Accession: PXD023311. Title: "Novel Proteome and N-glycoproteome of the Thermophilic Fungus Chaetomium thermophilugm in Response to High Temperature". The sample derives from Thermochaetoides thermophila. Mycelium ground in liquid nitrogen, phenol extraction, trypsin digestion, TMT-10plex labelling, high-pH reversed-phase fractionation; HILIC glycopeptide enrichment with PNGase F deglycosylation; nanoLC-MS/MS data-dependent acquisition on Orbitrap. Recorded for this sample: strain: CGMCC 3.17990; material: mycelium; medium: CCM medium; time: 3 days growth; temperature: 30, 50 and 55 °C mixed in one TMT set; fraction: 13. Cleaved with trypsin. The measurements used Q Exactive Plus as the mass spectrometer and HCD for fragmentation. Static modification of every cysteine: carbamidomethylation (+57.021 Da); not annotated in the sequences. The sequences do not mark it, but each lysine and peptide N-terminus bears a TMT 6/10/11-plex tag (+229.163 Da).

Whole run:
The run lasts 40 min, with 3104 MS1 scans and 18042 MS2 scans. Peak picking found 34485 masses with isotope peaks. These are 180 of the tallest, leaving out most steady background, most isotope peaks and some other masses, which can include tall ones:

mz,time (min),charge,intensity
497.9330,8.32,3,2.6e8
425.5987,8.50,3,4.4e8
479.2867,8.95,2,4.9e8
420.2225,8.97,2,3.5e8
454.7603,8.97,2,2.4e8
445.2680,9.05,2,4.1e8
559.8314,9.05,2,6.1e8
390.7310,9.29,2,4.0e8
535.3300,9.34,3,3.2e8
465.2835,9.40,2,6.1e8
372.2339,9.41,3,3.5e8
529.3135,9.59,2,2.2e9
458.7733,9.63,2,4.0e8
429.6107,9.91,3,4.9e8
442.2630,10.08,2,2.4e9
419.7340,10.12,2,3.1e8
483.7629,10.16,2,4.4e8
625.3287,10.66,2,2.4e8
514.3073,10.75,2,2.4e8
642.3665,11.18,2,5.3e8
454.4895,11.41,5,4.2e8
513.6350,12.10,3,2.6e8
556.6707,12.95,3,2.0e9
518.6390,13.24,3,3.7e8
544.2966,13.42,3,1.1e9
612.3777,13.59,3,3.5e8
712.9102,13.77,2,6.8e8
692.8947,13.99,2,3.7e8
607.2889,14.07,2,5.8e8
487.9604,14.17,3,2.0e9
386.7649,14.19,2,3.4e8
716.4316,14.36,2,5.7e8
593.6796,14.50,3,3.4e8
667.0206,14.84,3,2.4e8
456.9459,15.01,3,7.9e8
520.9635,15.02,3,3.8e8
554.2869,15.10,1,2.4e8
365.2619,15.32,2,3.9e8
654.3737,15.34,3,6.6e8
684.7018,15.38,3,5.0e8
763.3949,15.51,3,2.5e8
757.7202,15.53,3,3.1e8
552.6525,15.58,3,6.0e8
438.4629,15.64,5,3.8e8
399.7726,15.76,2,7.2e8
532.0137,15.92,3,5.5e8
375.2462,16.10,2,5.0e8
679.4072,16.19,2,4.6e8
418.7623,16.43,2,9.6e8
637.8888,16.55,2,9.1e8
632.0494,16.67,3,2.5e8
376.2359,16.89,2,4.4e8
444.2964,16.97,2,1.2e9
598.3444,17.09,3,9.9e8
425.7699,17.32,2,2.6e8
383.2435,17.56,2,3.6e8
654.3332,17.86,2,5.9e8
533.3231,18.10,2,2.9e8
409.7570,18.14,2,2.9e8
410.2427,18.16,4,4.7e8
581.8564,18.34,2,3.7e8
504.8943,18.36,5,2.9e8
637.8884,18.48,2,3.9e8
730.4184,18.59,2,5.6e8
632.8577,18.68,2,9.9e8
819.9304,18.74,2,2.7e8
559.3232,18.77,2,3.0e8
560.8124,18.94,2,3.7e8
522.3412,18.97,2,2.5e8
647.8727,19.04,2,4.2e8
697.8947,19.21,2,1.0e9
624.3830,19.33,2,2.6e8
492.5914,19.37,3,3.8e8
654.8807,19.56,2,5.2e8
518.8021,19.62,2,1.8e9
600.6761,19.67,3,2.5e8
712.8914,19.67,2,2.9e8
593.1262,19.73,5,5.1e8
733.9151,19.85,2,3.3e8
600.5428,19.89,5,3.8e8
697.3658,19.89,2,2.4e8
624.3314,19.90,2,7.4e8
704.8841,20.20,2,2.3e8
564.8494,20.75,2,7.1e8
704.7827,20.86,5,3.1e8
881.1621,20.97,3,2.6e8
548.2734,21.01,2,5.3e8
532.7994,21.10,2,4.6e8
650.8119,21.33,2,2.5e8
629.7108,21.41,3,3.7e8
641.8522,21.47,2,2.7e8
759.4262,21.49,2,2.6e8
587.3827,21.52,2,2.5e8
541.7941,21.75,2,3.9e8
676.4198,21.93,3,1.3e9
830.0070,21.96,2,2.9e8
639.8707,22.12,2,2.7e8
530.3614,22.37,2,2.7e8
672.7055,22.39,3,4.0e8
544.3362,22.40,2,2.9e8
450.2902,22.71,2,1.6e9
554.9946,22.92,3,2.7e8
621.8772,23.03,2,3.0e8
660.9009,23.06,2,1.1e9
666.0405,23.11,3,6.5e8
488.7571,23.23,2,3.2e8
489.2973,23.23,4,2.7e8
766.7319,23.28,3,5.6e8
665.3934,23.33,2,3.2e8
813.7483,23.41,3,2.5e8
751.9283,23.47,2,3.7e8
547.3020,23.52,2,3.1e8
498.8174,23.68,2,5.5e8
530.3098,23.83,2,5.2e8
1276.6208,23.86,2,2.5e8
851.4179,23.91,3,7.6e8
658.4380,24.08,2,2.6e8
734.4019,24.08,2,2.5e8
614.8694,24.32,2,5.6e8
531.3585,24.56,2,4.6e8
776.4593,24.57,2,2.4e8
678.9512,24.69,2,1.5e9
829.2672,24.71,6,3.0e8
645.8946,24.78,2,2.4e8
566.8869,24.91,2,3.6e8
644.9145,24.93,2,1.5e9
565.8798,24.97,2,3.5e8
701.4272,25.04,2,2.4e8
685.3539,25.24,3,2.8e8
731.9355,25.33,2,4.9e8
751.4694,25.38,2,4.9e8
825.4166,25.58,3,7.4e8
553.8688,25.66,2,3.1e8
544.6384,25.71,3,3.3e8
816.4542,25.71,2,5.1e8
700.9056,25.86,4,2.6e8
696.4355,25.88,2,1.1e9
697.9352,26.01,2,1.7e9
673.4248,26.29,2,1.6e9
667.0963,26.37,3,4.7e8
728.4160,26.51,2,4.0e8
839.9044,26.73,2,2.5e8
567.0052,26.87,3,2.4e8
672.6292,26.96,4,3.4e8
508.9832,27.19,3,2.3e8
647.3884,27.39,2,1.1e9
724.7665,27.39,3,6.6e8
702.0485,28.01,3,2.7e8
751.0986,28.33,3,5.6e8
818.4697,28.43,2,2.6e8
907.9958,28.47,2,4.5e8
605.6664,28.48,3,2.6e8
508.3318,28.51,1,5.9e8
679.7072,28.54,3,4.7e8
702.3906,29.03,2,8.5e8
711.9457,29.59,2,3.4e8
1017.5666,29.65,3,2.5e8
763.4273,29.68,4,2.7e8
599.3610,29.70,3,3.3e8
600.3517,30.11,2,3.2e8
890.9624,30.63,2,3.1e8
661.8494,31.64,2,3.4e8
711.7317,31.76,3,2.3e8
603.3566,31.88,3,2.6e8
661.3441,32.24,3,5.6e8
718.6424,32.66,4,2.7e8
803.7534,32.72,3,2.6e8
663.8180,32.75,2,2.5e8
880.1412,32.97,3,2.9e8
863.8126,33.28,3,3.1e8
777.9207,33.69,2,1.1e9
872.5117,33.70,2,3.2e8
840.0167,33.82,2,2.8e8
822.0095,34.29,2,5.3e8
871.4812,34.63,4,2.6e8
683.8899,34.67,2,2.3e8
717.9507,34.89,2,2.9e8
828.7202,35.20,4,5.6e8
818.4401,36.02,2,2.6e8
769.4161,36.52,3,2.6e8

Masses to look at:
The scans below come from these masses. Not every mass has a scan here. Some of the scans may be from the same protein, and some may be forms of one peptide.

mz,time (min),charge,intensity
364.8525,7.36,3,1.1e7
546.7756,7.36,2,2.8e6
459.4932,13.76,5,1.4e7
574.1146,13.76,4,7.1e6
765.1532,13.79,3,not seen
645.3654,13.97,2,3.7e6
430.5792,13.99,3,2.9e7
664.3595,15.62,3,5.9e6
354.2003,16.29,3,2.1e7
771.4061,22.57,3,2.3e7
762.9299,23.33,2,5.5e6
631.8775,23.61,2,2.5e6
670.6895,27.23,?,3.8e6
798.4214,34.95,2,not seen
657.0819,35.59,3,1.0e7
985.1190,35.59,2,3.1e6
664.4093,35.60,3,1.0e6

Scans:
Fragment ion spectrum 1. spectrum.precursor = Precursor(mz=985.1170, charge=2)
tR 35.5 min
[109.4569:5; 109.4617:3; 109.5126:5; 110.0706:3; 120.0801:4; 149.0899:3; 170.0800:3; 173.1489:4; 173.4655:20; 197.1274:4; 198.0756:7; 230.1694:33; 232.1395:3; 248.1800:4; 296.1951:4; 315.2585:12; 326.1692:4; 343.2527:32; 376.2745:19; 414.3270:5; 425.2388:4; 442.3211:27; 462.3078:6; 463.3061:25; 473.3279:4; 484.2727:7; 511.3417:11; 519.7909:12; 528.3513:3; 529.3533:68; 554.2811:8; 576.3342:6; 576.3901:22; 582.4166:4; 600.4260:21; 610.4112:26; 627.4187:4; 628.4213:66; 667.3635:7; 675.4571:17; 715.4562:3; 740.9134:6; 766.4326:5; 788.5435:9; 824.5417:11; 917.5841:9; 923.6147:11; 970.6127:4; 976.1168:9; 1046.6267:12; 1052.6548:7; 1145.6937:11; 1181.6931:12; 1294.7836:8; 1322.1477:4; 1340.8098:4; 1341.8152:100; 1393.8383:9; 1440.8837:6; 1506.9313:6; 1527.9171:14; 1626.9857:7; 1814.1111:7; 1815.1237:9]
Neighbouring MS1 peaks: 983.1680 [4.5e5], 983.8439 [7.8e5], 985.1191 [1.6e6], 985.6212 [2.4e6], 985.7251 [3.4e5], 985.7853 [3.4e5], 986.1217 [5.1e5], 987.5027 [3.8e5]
Ion assignments: y1 = 376.2745, y2 = 463.3061, y3 = 576.3901, y4 = 675.4571, y5 = 788.5435, y6 = 917.5841, y7 = 1046.6267, y8 = 1145.6937, y10 = 1341.8152, y11 = 1440.8837, y12 = 1527.9171, y13 = 1626.9857, b1 = 343.2527, b2 = 442.3211, b3 = 529.3533, b4 = 628.4213, b6 = 824.5417, b7 = 923.6147, b8 = 1052.6548, b9 = 1181.6931, b10 = 1294.7836, b11 = 1393.8383, b12 = 1506.9313, b3-H2O = 511.3417, b4-H2O = 610.4112, a1 = 315.2585, a2 = 414.3270, a4 = 600.4260, p-H2O++ = 976.1168, int VP = 197.1274, int VPV = 296.1951, int PVVE = 425.2388, int PVVEE = 554.2811, int PVVEEI = 667.3635, cleaved tag = 230.1694
Hits:
1) LVSVPVVEEIVLSK: 99%

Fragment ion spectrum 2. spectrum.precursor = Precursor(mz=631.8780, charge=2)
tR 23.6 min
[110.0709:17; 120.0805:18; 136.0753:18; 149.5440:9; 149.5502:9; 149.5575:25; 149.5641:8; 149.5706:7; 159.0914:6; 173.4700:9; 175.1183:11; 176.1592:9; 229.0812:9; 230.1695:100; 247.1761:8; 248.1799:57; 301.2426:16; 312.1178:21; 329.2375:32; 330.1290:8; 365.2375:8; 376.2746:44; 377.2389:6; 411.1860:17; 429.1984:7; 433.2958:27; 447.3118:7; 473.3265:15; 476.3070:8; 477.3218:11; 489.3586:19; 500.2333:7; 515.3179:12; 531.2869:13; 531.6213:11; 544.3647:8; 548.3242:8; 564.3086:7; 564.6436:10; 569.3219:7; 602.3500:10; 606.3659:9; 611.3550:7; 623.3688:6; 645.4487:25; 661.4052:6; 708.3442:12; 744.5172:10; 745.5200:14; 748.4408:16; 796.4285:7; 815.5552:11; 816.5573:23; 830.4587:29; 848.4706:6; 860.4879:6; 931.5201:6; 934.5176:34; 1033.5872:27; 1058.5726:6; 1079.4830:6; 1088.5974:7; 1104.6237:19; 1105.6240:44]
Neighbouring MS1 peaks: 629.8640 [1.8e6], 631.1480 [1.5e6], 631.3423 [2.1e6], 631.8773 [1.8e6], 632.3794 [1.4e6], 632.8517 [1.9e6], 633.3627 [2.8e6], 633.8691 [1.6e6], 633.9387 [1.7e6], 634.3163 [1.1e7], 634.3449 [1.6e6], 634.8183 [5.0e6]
Ion assignments: y1 = 376.2746, y2 = 433.2958, y3 = 548.3242, y4 = 661.4052, y5 = 748.4408, y6 = 934.5176, b1 = 329.2375, b2 = 515.3179, b3 = 602.3500, b5 = 830.4587, a1 = 301.2426, p-NH3++ = 623.3688, imm(W) = 159.0914, cleaved tag = 230.1695
Hits:
1) VWSLDGK: 99%

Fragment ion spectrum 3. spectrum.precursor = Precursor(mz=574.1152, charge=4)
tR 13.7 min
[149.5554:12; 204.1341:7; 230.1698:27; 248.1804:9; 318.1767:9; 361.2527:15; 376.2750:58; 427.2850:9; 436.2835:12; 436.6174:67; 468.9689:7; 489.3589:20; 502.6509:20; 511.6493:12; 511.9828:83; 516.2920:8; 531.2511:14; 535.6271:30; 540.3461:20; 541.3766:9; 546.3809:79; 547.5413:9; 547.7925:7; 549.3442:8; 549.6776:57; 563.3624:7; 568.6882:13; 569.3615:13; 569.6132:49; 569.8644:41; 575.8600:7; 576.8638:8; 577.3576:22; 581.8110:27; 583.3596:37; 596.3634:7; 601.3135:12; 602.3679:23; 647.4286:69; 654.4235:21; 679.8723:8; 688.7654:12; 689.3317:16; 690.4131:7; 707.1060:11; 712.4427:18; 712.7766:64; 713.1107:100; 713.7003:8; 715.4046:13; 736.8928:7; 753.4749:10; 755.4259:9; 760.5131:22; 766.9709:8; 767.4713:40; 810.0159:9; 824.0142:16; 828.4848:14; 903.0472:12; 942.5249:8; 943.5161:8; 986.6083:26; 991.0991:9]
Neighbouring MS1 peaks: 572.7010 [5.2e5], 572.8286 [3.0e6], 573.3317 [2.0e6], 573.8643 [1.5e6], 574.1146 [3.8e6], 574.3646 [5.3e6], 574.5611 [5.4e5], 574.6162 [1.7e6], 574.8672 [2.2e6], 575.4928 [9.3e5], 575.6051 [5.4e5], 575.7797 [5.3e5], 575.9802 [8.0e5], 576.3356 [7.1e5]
Ion assignments: y1 = 376.2750, y2 = 489.3589, y3 = 546.3809, y4 = 647.4286, y5 = 760.5131, y7 = 986.6083, b3++ = 541.3766, b3+++ = 361.2527, b5++ = 654.4235, b5+++ = 436.6174, b6+++ = 468.9689, b7++ = 767.4713, b7+++ = 511.9828, b8++ = 824.0142, b8+++ = 549.6776, b9+++ = 583.3596, b10++ = 903.0472, b10+++ = 602.3679, p-H2O++++ = 569.6132, p-NH3++++ = 569.8644, cleaved tag = 230.1698
Hits:
1) HKKPEPELTGLK: 99%

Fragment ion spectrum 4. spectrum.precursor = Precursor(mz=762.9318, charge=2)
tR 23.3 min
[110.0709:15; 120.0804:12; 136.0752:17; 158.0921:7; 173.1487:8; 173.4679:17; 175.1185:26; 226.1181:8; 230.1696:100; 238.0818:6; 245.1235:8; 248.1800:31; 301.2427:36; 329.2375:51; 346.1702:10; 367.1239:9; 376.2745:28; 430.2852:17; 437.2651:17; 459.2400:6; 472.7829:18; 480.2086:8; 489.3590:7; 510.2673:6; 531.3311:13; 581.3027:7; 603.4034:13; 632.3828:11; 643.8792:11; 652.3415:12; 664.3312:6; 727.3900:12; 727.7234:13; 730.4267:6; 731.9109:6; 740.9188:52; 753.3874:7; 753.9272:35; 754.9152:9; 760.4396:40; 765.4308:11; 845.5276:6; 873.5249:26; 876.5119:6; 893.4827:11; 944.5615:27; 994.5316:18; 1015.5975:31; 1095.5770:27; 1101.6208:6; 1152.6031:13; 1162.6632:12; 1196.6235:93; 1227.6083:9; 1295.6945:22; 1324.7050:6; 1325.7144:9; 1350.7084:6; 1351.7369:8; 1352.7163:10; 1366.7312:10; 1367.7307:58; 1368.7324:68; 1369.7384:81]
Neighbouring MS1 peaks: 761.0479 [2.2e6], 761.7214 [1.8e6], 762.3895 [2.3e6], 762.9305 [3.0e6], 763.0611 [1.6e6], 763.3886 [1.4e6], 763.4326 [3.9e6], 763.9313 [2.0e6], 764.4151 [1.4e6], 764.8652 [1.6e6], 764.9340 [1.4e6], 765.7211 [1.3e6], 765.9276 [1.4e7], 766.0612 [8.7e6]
Ion assignments: y1 = 175.1185, y4 = 510.2673, y5 = 581.3027, y6 = 652.3415, y7 = 765.4308, y8 = 893.4827, y9 = 994.5316, y10 = 1095.5770, y11 = 1196.6235, b1 = 329.2375, b2 = 430.2852, b3 = 531.3311, b4 = 632.3828, b5 = 760.4396, b6 = 873.5249, b7 = 944.5615, b8 = 1015.5975, b9 = 1162.6632, y1-NH3 = 158.0921, y2-NH3 = 245.1235, y3-NH3 = 346.1702, a1 = 301.2427, a6 = 845.5276, p-H2O++ = 753.9272, imm(F) = 120.0804, cleaved tag = 230.1696
Hits:
1) VTTTQLAAFTSR: 99%

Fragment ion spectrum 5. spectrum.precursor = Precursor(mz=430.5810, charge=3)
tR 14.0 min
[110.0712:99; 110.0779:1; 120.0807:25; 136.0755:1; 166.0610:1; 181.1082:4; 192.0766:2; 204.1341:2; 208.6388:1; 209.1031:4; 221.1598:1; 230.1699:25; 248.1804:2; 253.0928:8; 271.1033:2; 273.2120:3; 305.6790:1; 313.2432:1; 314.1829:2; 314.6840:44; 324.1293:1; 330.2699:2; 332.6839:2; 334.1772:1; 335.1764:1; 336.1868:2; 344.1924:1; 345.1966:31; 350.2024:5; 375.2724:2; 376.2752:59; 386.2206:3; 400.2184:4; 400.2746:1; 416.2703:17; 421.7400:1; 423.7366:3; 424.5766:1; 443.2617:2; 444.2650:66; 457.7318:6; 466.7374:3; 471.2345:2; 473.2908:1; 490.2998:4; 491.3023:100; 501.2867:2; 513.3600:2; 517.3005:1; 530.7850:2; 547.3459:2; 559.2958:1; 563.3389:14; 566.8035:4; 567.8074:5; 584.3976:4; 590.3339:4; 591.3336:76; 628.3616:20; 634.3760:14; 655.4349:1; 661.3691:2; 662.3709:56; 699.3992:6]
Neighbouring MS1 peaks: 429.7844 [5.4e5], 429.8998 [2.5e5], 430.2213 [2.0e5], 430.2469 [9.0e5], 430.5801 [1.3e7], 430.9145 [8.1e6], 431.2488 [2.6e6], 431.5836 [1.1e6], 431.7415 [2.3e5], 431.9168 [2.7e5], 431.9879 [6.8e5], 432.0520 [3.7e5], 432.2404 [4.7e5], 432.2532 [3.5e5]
Ion assignments: y1 = 376.2752, y2 = 491.3023, y3 = 628.3616, y3++ = 314.6840, y4 = 699.3992, y4++ = 350.2024, y5++ = 423.7366, b1 = 345.1966, b2 = 444.2650, b3 = 591.3336, b4 = 662.3709, b5++ = 400.2184, b6++ = 457.7318, y2-H2O = 473.2908, y3-H2O++ = 305.6790, a2 = 416.2703, a3 = 563.3389, a4 = 634.3760, p-H2O+++ = 424.5766, int AH-CO = 181.1082, int AH = 209.1031, int HD = 253.0928, int AHD = 324.1293, imm(H) = 110.0712, imm(F) = 120.0807, cleaved tag = 230.1699
Hits:
1) DVFAHDK: 99%

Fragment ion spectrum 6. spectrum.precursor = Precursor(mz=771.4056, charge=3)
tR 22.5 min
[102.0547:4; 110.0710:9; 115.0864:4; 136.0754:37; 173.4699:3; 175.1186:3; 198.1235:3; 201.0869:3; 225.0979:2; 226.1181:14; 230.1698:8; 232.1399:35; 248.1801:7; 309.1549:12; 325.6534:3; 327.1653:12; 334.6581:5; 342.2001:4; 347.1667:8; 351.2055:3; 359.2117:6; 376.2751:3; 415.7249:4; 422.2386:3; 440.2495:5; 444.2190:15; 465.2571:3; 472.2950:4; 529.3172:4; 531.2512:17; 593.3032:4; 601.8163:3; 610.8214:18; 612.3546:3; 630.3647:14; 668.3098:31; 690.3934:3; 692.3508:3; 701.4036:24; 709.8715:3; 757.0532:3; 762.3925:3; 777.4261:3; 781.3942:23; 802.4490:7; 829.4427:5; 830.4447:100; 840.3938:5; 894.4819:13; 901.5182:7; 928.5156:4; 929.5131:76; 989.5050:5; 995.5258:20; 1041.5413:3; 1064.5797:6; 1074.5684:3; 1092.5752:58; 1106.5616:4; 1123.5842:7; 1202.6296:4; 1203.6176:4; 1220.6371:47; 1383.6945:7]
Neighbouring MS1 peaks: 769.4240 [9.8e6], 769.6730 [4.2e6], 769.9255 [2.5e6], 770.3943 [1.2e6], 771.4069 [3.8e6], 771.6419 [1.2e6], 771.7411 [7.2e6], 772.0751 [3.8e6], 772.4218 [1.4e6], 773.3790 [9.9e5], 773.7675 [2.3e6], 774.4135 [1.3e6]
Ion assignments: y1 = 175.1186, y2 = 232.1399, y3 = 347.1667, y4 = 444.2190, y5 = 531.2512, y6 = 668.3098, y6++ = 334.6581, y7 = 781.3942, y8 = 894.4819, y9 = 995.5258, y10 = 1123.5842, y11 = 1220.6371, y11++ = 610.8214, y12 = 1383.6945, y12++ = 692.3508, b1 = 359.2117, b2 = 472.2950, b3 = 529.3172, b4 = 630.3647, b5 = 701.4036, b6 = 830.4447, b7 = 929.5131, b8 = 1092.5752, y6-H2O++ = 325.6534, y10-NH3 = 1106.5616, y11-H2O = 1202.6296, y11-NH3 = 1203.6176, y11-H2O++ = 601.8163, b4-H2O = 612.3546, b8-H2O = 1074.5684, a6 = 802.4490, a7 = 901.5182, a8 = 1064.5797, int PQ-CO = 198.1235, int AE = 201.0869, int HS = 225.0979, int PQ = 226.1181, int PQT-H2O = 309.1549, int PQT = 327.1653, int PQTL = 440.2495, int PQTLIH = 690.3934, imm(E) = 102.0547, imm(H) = 110.0710, imm(Y) = 136.0754, cleaved tag = 230.1698
Hits:
1) ELGTAEVYPQTLIHSPN[Deamidated]GR: 99%

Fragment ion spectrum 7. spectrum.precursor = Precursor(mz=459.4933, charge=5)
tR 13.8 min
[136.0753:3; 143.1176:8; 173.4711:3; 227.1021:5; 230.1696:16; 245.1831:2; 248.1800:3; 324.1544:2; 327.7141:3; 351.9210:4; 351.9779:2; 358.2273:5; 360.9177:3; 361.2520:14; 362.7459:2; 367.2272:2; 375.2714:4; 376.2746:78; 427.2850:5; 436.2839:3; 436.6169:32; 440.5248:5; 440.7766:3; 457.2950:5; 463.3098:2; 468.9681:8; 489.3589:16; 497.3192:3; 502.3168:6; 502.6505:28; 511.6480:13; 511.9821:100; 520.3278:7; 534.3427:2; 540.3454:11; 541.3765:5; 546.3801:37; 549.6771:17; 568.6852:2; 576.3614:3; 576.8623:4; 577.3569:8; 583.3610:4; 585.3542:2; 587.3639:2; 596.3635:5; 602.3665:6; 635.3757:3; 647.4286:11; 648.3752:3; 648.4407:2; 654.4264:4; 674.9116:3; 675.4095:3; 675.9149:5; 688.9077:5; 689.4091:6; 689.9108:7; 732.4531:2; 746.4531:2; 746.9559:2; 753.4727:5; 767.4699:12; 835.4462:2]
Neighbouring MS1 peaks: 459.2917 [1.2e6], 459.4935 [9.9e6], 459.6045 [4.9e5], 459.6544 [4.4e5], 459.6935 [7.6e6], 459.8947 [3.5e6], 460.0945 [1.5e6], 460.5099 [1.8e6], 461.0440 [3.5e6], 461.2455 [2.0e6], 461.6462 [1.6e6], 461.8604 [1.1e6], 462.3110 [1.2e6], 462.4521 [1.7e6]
The same neutral mass as scan 3, at another charge and at about the same time. Shared peaks include scan 3's b7+++, b8+++, b9+++, b10+++, y1, y2, y3 and y4.
Ion assignments: y1 = 376.2746, y2 = 489.3589, y2++ = 245.1831, y3 = 546.3801, y4 = 647.4286, b1 = 367.2272, b2++ = 362.7459, b3++ = 541.3765, b3+++ = 361.2520, b5++ = 654.4264, b5+++ = 436.6169, b6+++ = 468.9681, b7++ = 767.4699, b7+++ = 511.9821, b8+++ = 549.6771, b9+++ = 583.3610, b10+++ = 602.3665, int PE = 227.1021, int PEP = 324.1544, cleaved tag = 230.1696
Hits:
1) HKKPEPELTGLK: 99%

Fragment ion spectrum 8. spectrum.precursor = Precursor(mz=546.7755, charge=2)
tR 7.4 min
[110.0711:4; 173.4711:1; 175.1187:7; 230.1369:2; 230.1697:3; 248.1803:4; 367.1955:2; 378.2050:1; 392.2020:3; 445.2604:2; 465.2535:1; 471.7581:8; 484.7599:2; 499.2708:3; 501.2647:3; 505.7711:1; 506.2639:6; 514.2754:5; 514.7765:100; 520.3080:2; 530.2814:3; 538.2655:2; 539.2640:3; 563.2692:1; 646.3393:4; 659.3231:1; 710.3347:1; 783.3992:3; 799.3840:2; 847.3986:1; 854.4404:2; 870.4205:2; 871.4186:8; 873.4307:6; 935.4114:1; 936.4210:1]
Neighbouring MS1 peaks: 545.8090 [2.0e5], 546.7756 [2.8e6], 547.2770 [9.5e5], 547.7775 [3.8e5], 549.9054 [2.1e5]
Ion assignments: y1 = 175.1187, y4 = 530.2814, y5 = 659.3231, b3 = 563.2692, b4 = 710.3347, b5 = 847.3986, b3-CH4SO = 499.2708, b4-CH4SO = 646.3393, b5-CH4SO = 783.3992, p-CH4SO++ = 514.7765, p-NH3++ = 538.2655, imm(H) = 110.0711, cleaved tag = 230.1697
Hits:
1) GM[Oxidation]EFHAR: 90%

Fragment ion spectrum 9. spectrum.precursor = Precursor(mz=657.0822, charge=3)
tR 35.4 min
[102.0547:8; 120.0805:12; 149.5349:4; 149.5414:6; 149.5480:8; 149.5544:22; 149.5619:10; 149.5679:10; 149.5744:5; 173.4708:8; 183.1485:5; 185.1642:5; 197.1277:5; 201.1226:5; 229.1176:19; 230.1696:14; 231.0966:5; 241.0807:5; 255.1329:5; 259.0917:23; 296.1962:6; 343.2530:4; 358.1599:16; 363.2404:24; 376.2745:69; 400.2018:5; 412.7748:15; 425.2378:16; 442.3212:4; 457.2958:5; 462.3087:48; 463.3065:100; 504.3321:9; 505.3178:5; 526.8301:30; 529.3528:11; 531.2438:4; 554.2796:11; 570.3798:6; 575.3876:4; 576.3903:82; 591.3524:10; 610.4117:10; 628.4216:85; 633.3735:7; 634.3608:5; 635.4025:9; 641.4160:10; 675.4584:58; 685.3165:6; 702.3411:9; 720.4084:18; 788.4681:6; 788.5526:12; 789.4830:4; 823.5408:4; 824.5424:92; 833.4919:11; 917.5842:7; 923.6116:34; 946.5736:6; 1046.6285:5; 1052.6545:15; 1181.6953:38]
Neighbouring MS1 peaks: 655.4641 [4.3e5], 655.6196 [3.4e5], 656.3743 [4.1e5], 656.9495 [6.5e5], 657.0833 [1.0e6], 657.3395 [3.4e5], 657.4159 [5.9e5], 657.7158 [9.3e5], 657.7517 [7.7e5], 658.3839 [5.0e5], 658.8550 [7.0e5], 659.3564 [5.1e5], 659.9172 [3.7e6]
The same neutral mass as scan 1, in a different charge state and at about the same time. The peaks in common include that scan's b8, b9, y1, y2, y3, y4, y6 and y7.
Ion assignments: y1 = 376.2745, y2 = 463.3065, y3 = 576.3903, y4 = 675.4584, y6 = 917.5842, y7 = 1046.6285, b1 = 343.2530, b2 = 442.3212, b3 = 529.3528, b4 = 628.4216, b6 = 824.5424, b7 = 923.6116, b8 = 1052.6545, b9 = 1181.6953, b4-H2O = 610.4117, int VP = 197.1277, int LS = 201.1226, int VE = 229.1176, int EE-CO = 231.0966, int EE-H2O = 241.0807, int EE = 259.0917, int VPV = 296.1962, int VEE = 358.1599, int PVVE = 425.2378, int PVVEE = 554.2796, imm(E) = 102.0547, cleaved tag = 230.1696
Hits:
1) LVSVPVVEEIVLSK: 99%

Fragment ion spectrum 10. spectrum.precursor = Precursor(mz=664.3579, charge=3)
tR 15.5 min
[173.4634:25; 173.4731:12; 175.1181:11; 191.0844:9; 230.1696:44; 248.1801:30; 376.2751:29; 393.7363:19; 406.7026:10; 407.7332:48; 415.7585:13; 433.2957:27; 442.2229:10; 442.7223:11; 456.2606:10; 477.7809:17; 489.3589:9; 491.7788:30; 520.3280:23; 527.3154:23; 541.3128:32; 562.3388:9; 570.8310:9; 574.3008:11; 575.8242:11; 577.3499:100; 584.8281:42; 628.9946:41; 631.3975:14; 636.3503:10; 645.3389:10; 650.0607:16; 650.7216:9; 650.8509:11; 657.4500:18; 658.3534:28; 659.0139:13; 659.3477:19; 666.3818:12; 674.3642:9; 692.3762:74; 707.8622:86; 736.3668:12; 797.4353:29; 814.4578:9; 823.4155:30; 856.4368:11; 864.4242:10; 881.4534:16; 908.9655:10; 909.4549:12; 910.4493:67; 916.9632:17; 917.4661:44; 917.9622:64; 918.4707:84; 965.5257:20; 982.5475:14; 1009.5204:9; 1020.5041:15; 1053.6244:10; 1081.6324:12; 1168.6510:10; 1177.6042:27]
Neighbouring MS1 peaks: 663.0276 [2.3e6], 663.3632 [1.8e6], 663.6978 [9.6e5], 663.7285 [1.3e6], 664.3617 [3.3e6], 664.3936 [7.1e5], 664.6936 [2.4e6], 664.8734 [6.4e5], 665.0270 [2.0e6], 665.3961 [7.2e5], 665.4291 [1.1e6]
Ion assignments: y1 = 376.2751, y2 = 433.2957, y3 = 520.3280, y4 = 577.3499, y5 = 692.3762, y6 = 823.4155, y7 = 910.4493, y8 = 1009.5204, y10 = 1177.6042, b5 = 814.4578, b5++ = 407.7332, b6++ = 456.2606, b7 = 982.5475, b7++ = 491.7788, b8++ = 541.3128, b9 = 1168.6510, b9++ = 584.8281, b11++ = 707.8622, b12++ = 736.3668, y5-H2O = 674.3642, b5-NH3 = 797.4353, b7-NH3 = 965.5257, b9-H2O++ = 575.8242, p-H2O+++ = 658.3534, cleaved tag = 230.1696
Hits:
1) LGREEPAVSMDGSGK: 99%

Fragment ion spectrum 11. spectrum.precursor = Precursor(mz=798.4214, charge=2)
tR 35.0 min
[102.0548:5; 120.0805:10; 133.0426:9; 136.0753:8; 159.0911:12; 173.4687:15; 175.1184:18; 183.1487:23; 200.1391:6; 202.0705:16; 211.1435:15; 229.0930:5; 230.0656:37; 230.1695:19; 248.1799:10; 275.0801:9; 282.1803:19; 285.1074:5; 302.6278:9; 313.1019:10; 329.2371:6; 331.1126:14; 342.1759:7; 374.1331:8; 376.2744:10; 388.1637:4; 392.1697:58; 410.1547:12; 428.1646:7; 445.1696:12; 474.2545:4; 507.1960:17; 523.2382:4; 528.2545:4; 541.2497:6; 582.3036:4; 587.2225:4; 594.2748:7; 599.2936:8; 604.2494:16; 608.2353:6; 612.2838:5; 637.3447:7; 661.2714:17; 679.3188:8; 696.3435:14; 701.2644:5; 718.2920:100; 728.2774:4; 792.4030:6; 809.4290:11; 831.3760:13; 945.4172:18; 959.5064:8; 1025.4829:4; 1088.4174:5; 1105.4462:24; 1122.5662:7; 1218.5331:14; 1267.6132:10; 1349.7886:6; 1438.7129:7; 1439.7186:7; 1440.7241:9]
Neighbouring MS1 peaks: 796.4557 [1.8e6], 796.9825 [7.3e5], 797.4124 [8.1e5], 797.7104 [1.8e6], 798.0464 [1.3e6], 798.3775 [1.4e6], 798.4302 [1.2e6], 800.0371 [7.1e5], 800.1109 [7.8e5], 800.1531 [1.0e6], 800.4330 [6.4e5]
Ion assignments: y1 = 175.1184, y4 = 637.3447, y7 = 1025.4829, y9 = 1267.6132, b1 = 329.2371, b6 = 959.5064, b7 = 1122.5662, imm(E) = 102.0548, imm(C(cam)) = 133.0426, imm(Y) = 136.0753, imm(W) = 159.0911, cleaved tag = 230.1695
Hits:
1) VLECVEYWLR: 90%

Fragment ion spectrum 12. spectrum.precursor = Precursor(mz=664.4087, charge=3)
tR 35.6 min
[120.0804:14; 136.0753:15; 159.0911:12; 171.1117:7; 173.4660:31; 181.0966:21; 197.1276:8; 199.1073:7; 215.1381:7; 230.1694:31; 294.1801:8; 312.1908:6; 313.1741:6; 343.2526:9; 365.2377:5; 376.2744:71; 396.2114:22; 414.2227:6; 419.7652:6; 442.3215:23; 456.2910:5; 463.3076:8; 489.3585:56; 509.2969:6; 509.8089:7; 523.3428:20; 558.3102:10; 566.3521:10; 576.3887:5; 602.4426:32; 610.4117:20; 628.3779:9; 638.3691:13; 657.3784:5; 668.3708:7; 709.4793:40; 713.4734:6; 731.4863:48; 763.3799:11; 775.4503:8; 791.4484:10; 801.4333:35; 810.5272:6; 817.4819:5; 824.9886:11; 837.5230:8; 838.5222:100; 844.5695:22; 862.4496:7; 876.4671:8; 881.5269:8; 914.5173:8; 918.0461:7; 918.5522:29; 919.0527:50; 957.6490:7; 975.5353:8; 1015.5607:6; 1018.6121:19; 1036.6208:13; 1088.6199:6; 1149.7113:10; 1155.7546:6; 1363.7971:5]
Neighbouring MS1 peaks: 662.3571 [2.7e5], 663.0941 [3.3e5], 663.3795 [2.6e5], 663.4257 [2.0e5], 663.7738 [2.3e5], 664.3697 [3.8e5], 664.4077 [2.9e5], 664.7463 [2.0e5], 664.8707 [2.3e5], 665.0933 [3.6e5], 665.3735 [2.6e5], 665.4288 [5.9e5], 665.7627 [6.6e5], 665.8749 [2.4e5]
Ion assignments: y1 = 376.2744, y2 = 463.3076, y3 = 576.3887, y10 = 1363.7971, y12++ = 775.4503, y13++ = 824.9886, b1 = 343.2526, b2 = 442.3215, b4-H2O = 610.4117, cleaved tag = 230.1694
Hits:
1) LVSVPVVEEIVLSK + a sodium ion in place of a proton (+21.982 Da) (site open): 40%

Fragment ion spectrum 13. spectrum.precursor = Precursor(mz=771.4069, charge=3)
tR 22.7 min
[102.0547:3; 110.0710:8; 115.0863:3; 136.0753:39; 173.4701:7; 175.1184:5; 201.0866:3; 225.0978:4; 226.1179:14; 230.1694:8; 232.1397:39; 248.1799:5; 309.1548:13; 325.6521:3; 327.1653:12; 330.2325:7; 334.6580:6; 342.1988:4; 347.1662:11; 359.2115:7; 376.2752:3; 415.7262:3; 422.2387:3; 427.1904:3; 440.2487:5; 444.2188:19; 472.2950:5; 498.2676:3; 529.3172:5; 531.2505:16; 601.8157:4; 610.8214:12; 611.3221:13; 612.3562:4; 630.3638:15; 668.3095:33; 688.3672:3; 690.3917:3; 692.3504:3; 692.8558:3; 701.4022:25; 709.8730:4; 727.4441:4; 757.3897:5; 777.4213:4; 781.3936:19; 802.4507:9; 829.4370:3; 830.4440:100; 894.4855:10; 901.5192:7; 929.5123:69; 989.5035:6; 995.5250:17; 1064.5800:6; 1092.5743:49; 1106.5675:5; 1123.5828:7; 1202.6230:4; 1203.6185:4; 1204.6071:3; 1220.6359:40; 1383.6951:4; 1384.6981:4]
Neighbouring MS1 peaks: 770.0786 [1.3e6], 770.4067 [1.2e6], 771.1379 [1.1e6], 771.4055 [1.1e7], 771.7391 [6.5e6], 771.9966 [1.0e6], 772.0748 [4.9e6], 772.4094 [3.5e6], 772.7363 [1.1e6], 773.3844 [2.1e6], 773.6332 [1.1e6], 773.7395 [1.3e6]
Same precursor as scan 6 and at about the same time. Recurring here: that scan's y7, y8, y9, y10, y11, y11++, y12 and y12++.
Ion assignments: y1 = 175.1184, y2 = 232.1397, y3 = 347.1662, y4 = 444.2188, y5 = 531.2505, y6 = 668.3095, y6++ = 334.6580, y7 = 781.3936, y8 = 894.4855, y9 = 995.5250, y9++ = 498.2676, y10 = 1123.5828, y11 = 1220.6359, y11++ = 610.8214, y12 = 1383.6951, y12++ = 692.3504, b1 = 359.2115, b2 = 472.2950, b3 = 529.3172, b4 = 630.3638, b5 = 701.4022, b6 = 830.4440, b7 = 929.5123, b8 = 1092.5743, y4-NH3 = 427.1904, y6-H2O++ = 325.6521, y11-H2O = 1202.6230, y11-NH3 = 1203.6185, y11-H2O++ = 601.8157, b4-H2O = 612.3562, a6 = 802.4507, a7 = 901.5192, a8 = 1064.5800, int AE = 201.0866, int HS = 225.0978, int PQ = 226.1179, int PQT-H2O = 309.1548, int PQT = 327.1653, int PQTL = 440.2487, int PQTLIH = 690.3917, imm(E) = 102.0547, imm(H) = 110.0710, imm(Y) = 136.0753, cleaved tag = 230.1694, y11++ 13C = 611.3221, y12++ 13C = 692.8558, y12 13C = 1384.6981
Hits:
1) ELGTAEVYPQTLIHSPN[Deamidated]GR: 99%

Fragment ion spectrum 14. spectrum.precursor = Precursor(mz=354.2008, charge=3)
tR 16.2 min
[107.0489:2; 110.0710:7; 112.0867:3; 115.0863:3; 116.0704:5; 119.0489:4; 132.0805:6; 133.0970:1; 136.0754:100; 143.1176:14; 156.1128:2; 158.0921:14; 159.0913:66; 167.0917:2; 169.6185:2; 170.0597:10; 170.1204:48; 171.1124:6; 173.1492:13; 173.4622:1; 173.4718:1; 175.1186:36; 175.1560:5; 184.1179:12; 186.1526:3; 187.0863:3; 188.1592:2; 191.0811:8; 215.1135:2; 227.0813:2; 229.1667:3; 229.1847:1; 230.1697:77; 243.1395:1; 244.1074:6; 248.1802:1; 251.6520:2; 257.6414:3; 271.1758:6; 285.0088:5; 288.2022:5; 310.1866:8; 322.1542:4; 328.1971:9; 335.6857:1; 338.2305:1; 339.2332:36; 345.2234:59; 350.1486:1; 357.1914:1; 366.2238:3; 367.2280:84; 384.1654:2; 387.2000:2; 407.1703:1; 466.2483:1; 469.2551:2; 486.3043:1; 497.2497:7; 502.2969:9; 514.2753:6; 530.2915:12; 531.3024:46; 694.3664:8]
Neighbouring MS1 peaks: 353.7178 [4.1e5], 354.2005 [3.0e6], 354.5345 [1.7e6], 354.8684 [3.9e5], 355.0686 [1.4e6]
Ion assignments: -
Hits: no reliable match

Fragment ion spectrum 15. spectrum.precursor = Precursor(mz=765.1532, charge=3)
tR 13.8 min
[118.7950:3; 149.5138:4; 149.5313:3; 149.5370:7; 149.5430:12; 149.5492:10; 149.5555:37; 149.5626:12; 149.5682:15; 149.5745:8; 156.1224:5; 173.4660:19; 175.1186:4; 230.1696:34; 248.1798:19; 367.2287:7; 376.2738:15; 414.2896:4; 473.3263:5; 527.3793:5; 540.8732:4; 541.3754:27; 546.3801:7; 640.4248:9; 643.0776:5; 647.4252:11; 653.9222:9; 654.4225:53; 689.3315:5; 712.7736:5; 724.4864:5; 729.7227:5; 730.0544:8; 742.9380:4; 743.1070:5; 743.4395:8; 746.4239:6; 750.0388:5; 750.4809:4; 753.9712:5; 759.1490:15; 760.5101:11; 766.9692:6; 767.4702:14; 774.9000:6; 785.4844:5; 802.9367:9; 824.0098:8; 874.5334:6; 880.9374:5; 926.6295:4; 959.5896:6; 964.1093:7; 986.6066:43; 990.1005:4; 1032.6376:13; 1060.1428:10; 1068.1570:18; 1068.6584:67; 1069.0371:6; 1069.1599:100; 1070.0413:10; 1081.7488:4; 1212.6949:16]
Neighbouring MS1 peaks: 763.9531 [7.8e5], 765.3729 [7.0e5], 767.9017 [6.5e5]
Same neutral mass as scan 3, in a different charge state and at about the same time. Recurring here: scan 3's b5++, b7++, b8++, y1, y3, y4, y5 and y7.
Ion assignments: y1 = 376.2738, y3 = 546.3801, y4 = 647.4252, y5 = 760.5101, y7 = 986.6066, y9 = 1212.6949, y10++ = 785.4844, y11++ = 964.1093, y11+++ = 643.0776, b1 = 367.2287, b2 = 724.4864, b3 = 1081.7488, b3++ = 541.3754, b5++ = 654.4225, b7++ = 767.4702, b8++ = 824.0098, b9++ = 874.5334, b11++ = 959.5896, p-H2O+++ = 759.1490, cleaved tag = 230.1696
Hits:
1) HKKPEPELTGLK: 99%

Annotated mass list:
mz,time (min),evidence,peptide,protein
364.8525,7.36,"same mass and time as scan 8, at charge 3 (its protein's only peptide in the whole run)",GM[Oxidation]EFHAR,Electron transfer flavoprotein-ubiquinone oxidoreductase (G0SAL7) (rests on one peptide)
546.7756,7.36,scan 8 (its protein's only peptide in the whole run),GM[Oxidation]EFHAR,Electron transfer flavoprotein-ubiquinone oxidoreductase (G0SAL7) (rests on one peptide)
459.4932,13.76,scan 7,HKKPEPELTGLK,ATP-dependent 6-phosphofructokinase (G0S1R4)
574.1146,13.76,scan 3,HKKPEPELTGLK,ATP-dependent 6-phosphofructokinase (G0S1R4)
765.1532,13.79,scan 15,HKKPEPELTGLK,ATP-dependent 6-phosphofructokinase (G0S1R4)
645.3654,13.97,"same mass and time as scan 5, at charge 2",DVFAHDK,ATP-dependent 6-phosphofructokinase (G0S1R4)
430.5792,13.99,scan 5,DVFAHDK,ATP-dependent 6-phosphofructokinase (G0S1R4)
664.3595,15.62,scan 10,LGREEPAVSMDGSGK,Coatomer subunit beta' (G0S7Y9)
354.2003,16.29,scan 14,unassigned,-
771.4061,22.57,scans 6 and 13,ELGTAEVYPQTLIHSPN[Deamidated]GR,Coatomer subunit beta' (G0S7Y9)
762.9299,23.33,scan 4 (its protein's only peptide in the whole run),VTTTQLAAFTSR,GRIP domain-containing protein (G0S0U9) (rests on one peptide)
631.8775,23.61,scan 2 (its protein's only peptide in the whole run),VWSLDGK,Transcription initiation factor TFIID subunit-like protein (G0SH10) (rests on one peptide)
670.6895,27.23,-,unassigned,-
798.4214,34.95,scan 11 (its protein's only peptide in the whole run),VLECVEYWLR,NUP188 (rests on one peptide)
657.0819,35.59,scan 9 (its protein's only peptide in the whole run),LVSVPVVEEIVLSK,Reverse transcriptase domain-containing protein (G0S062) (rests on one peptide)
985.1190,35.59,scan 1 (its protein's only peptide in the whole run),LVSVPVVEEIVLSK,Reverse transcriptase domain-containing protein (G0S062) (rests on one peptide)
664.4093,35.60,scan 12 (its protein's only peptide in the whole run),"LVSVPVVEEIVLSK, carrying a sodium ion in place of a proton (+21.982 Da) at an undetermined site (only a guess)","Reverse transcriptase domain-containing protein (G0S062), if the peptide is right (rests on one peptide)"

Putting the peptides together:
- Scans 3, 5, 7 and 15: 2 peptides of ATP-dependent 6-phosphofructokinase (CTHT_0014530, G0S1R4, Chaetomium thermophilum). These scans cover residues 768-774 and 914-925 of its 936 residues.
- Scans 6, 10 and 13: 2 peptides of Coatomer subunit beta' (CTHT_0037490, G0S7Y9, Chaetomium thermophilum). These scans cover residues 298-312 and 344-362 of its 833 residues.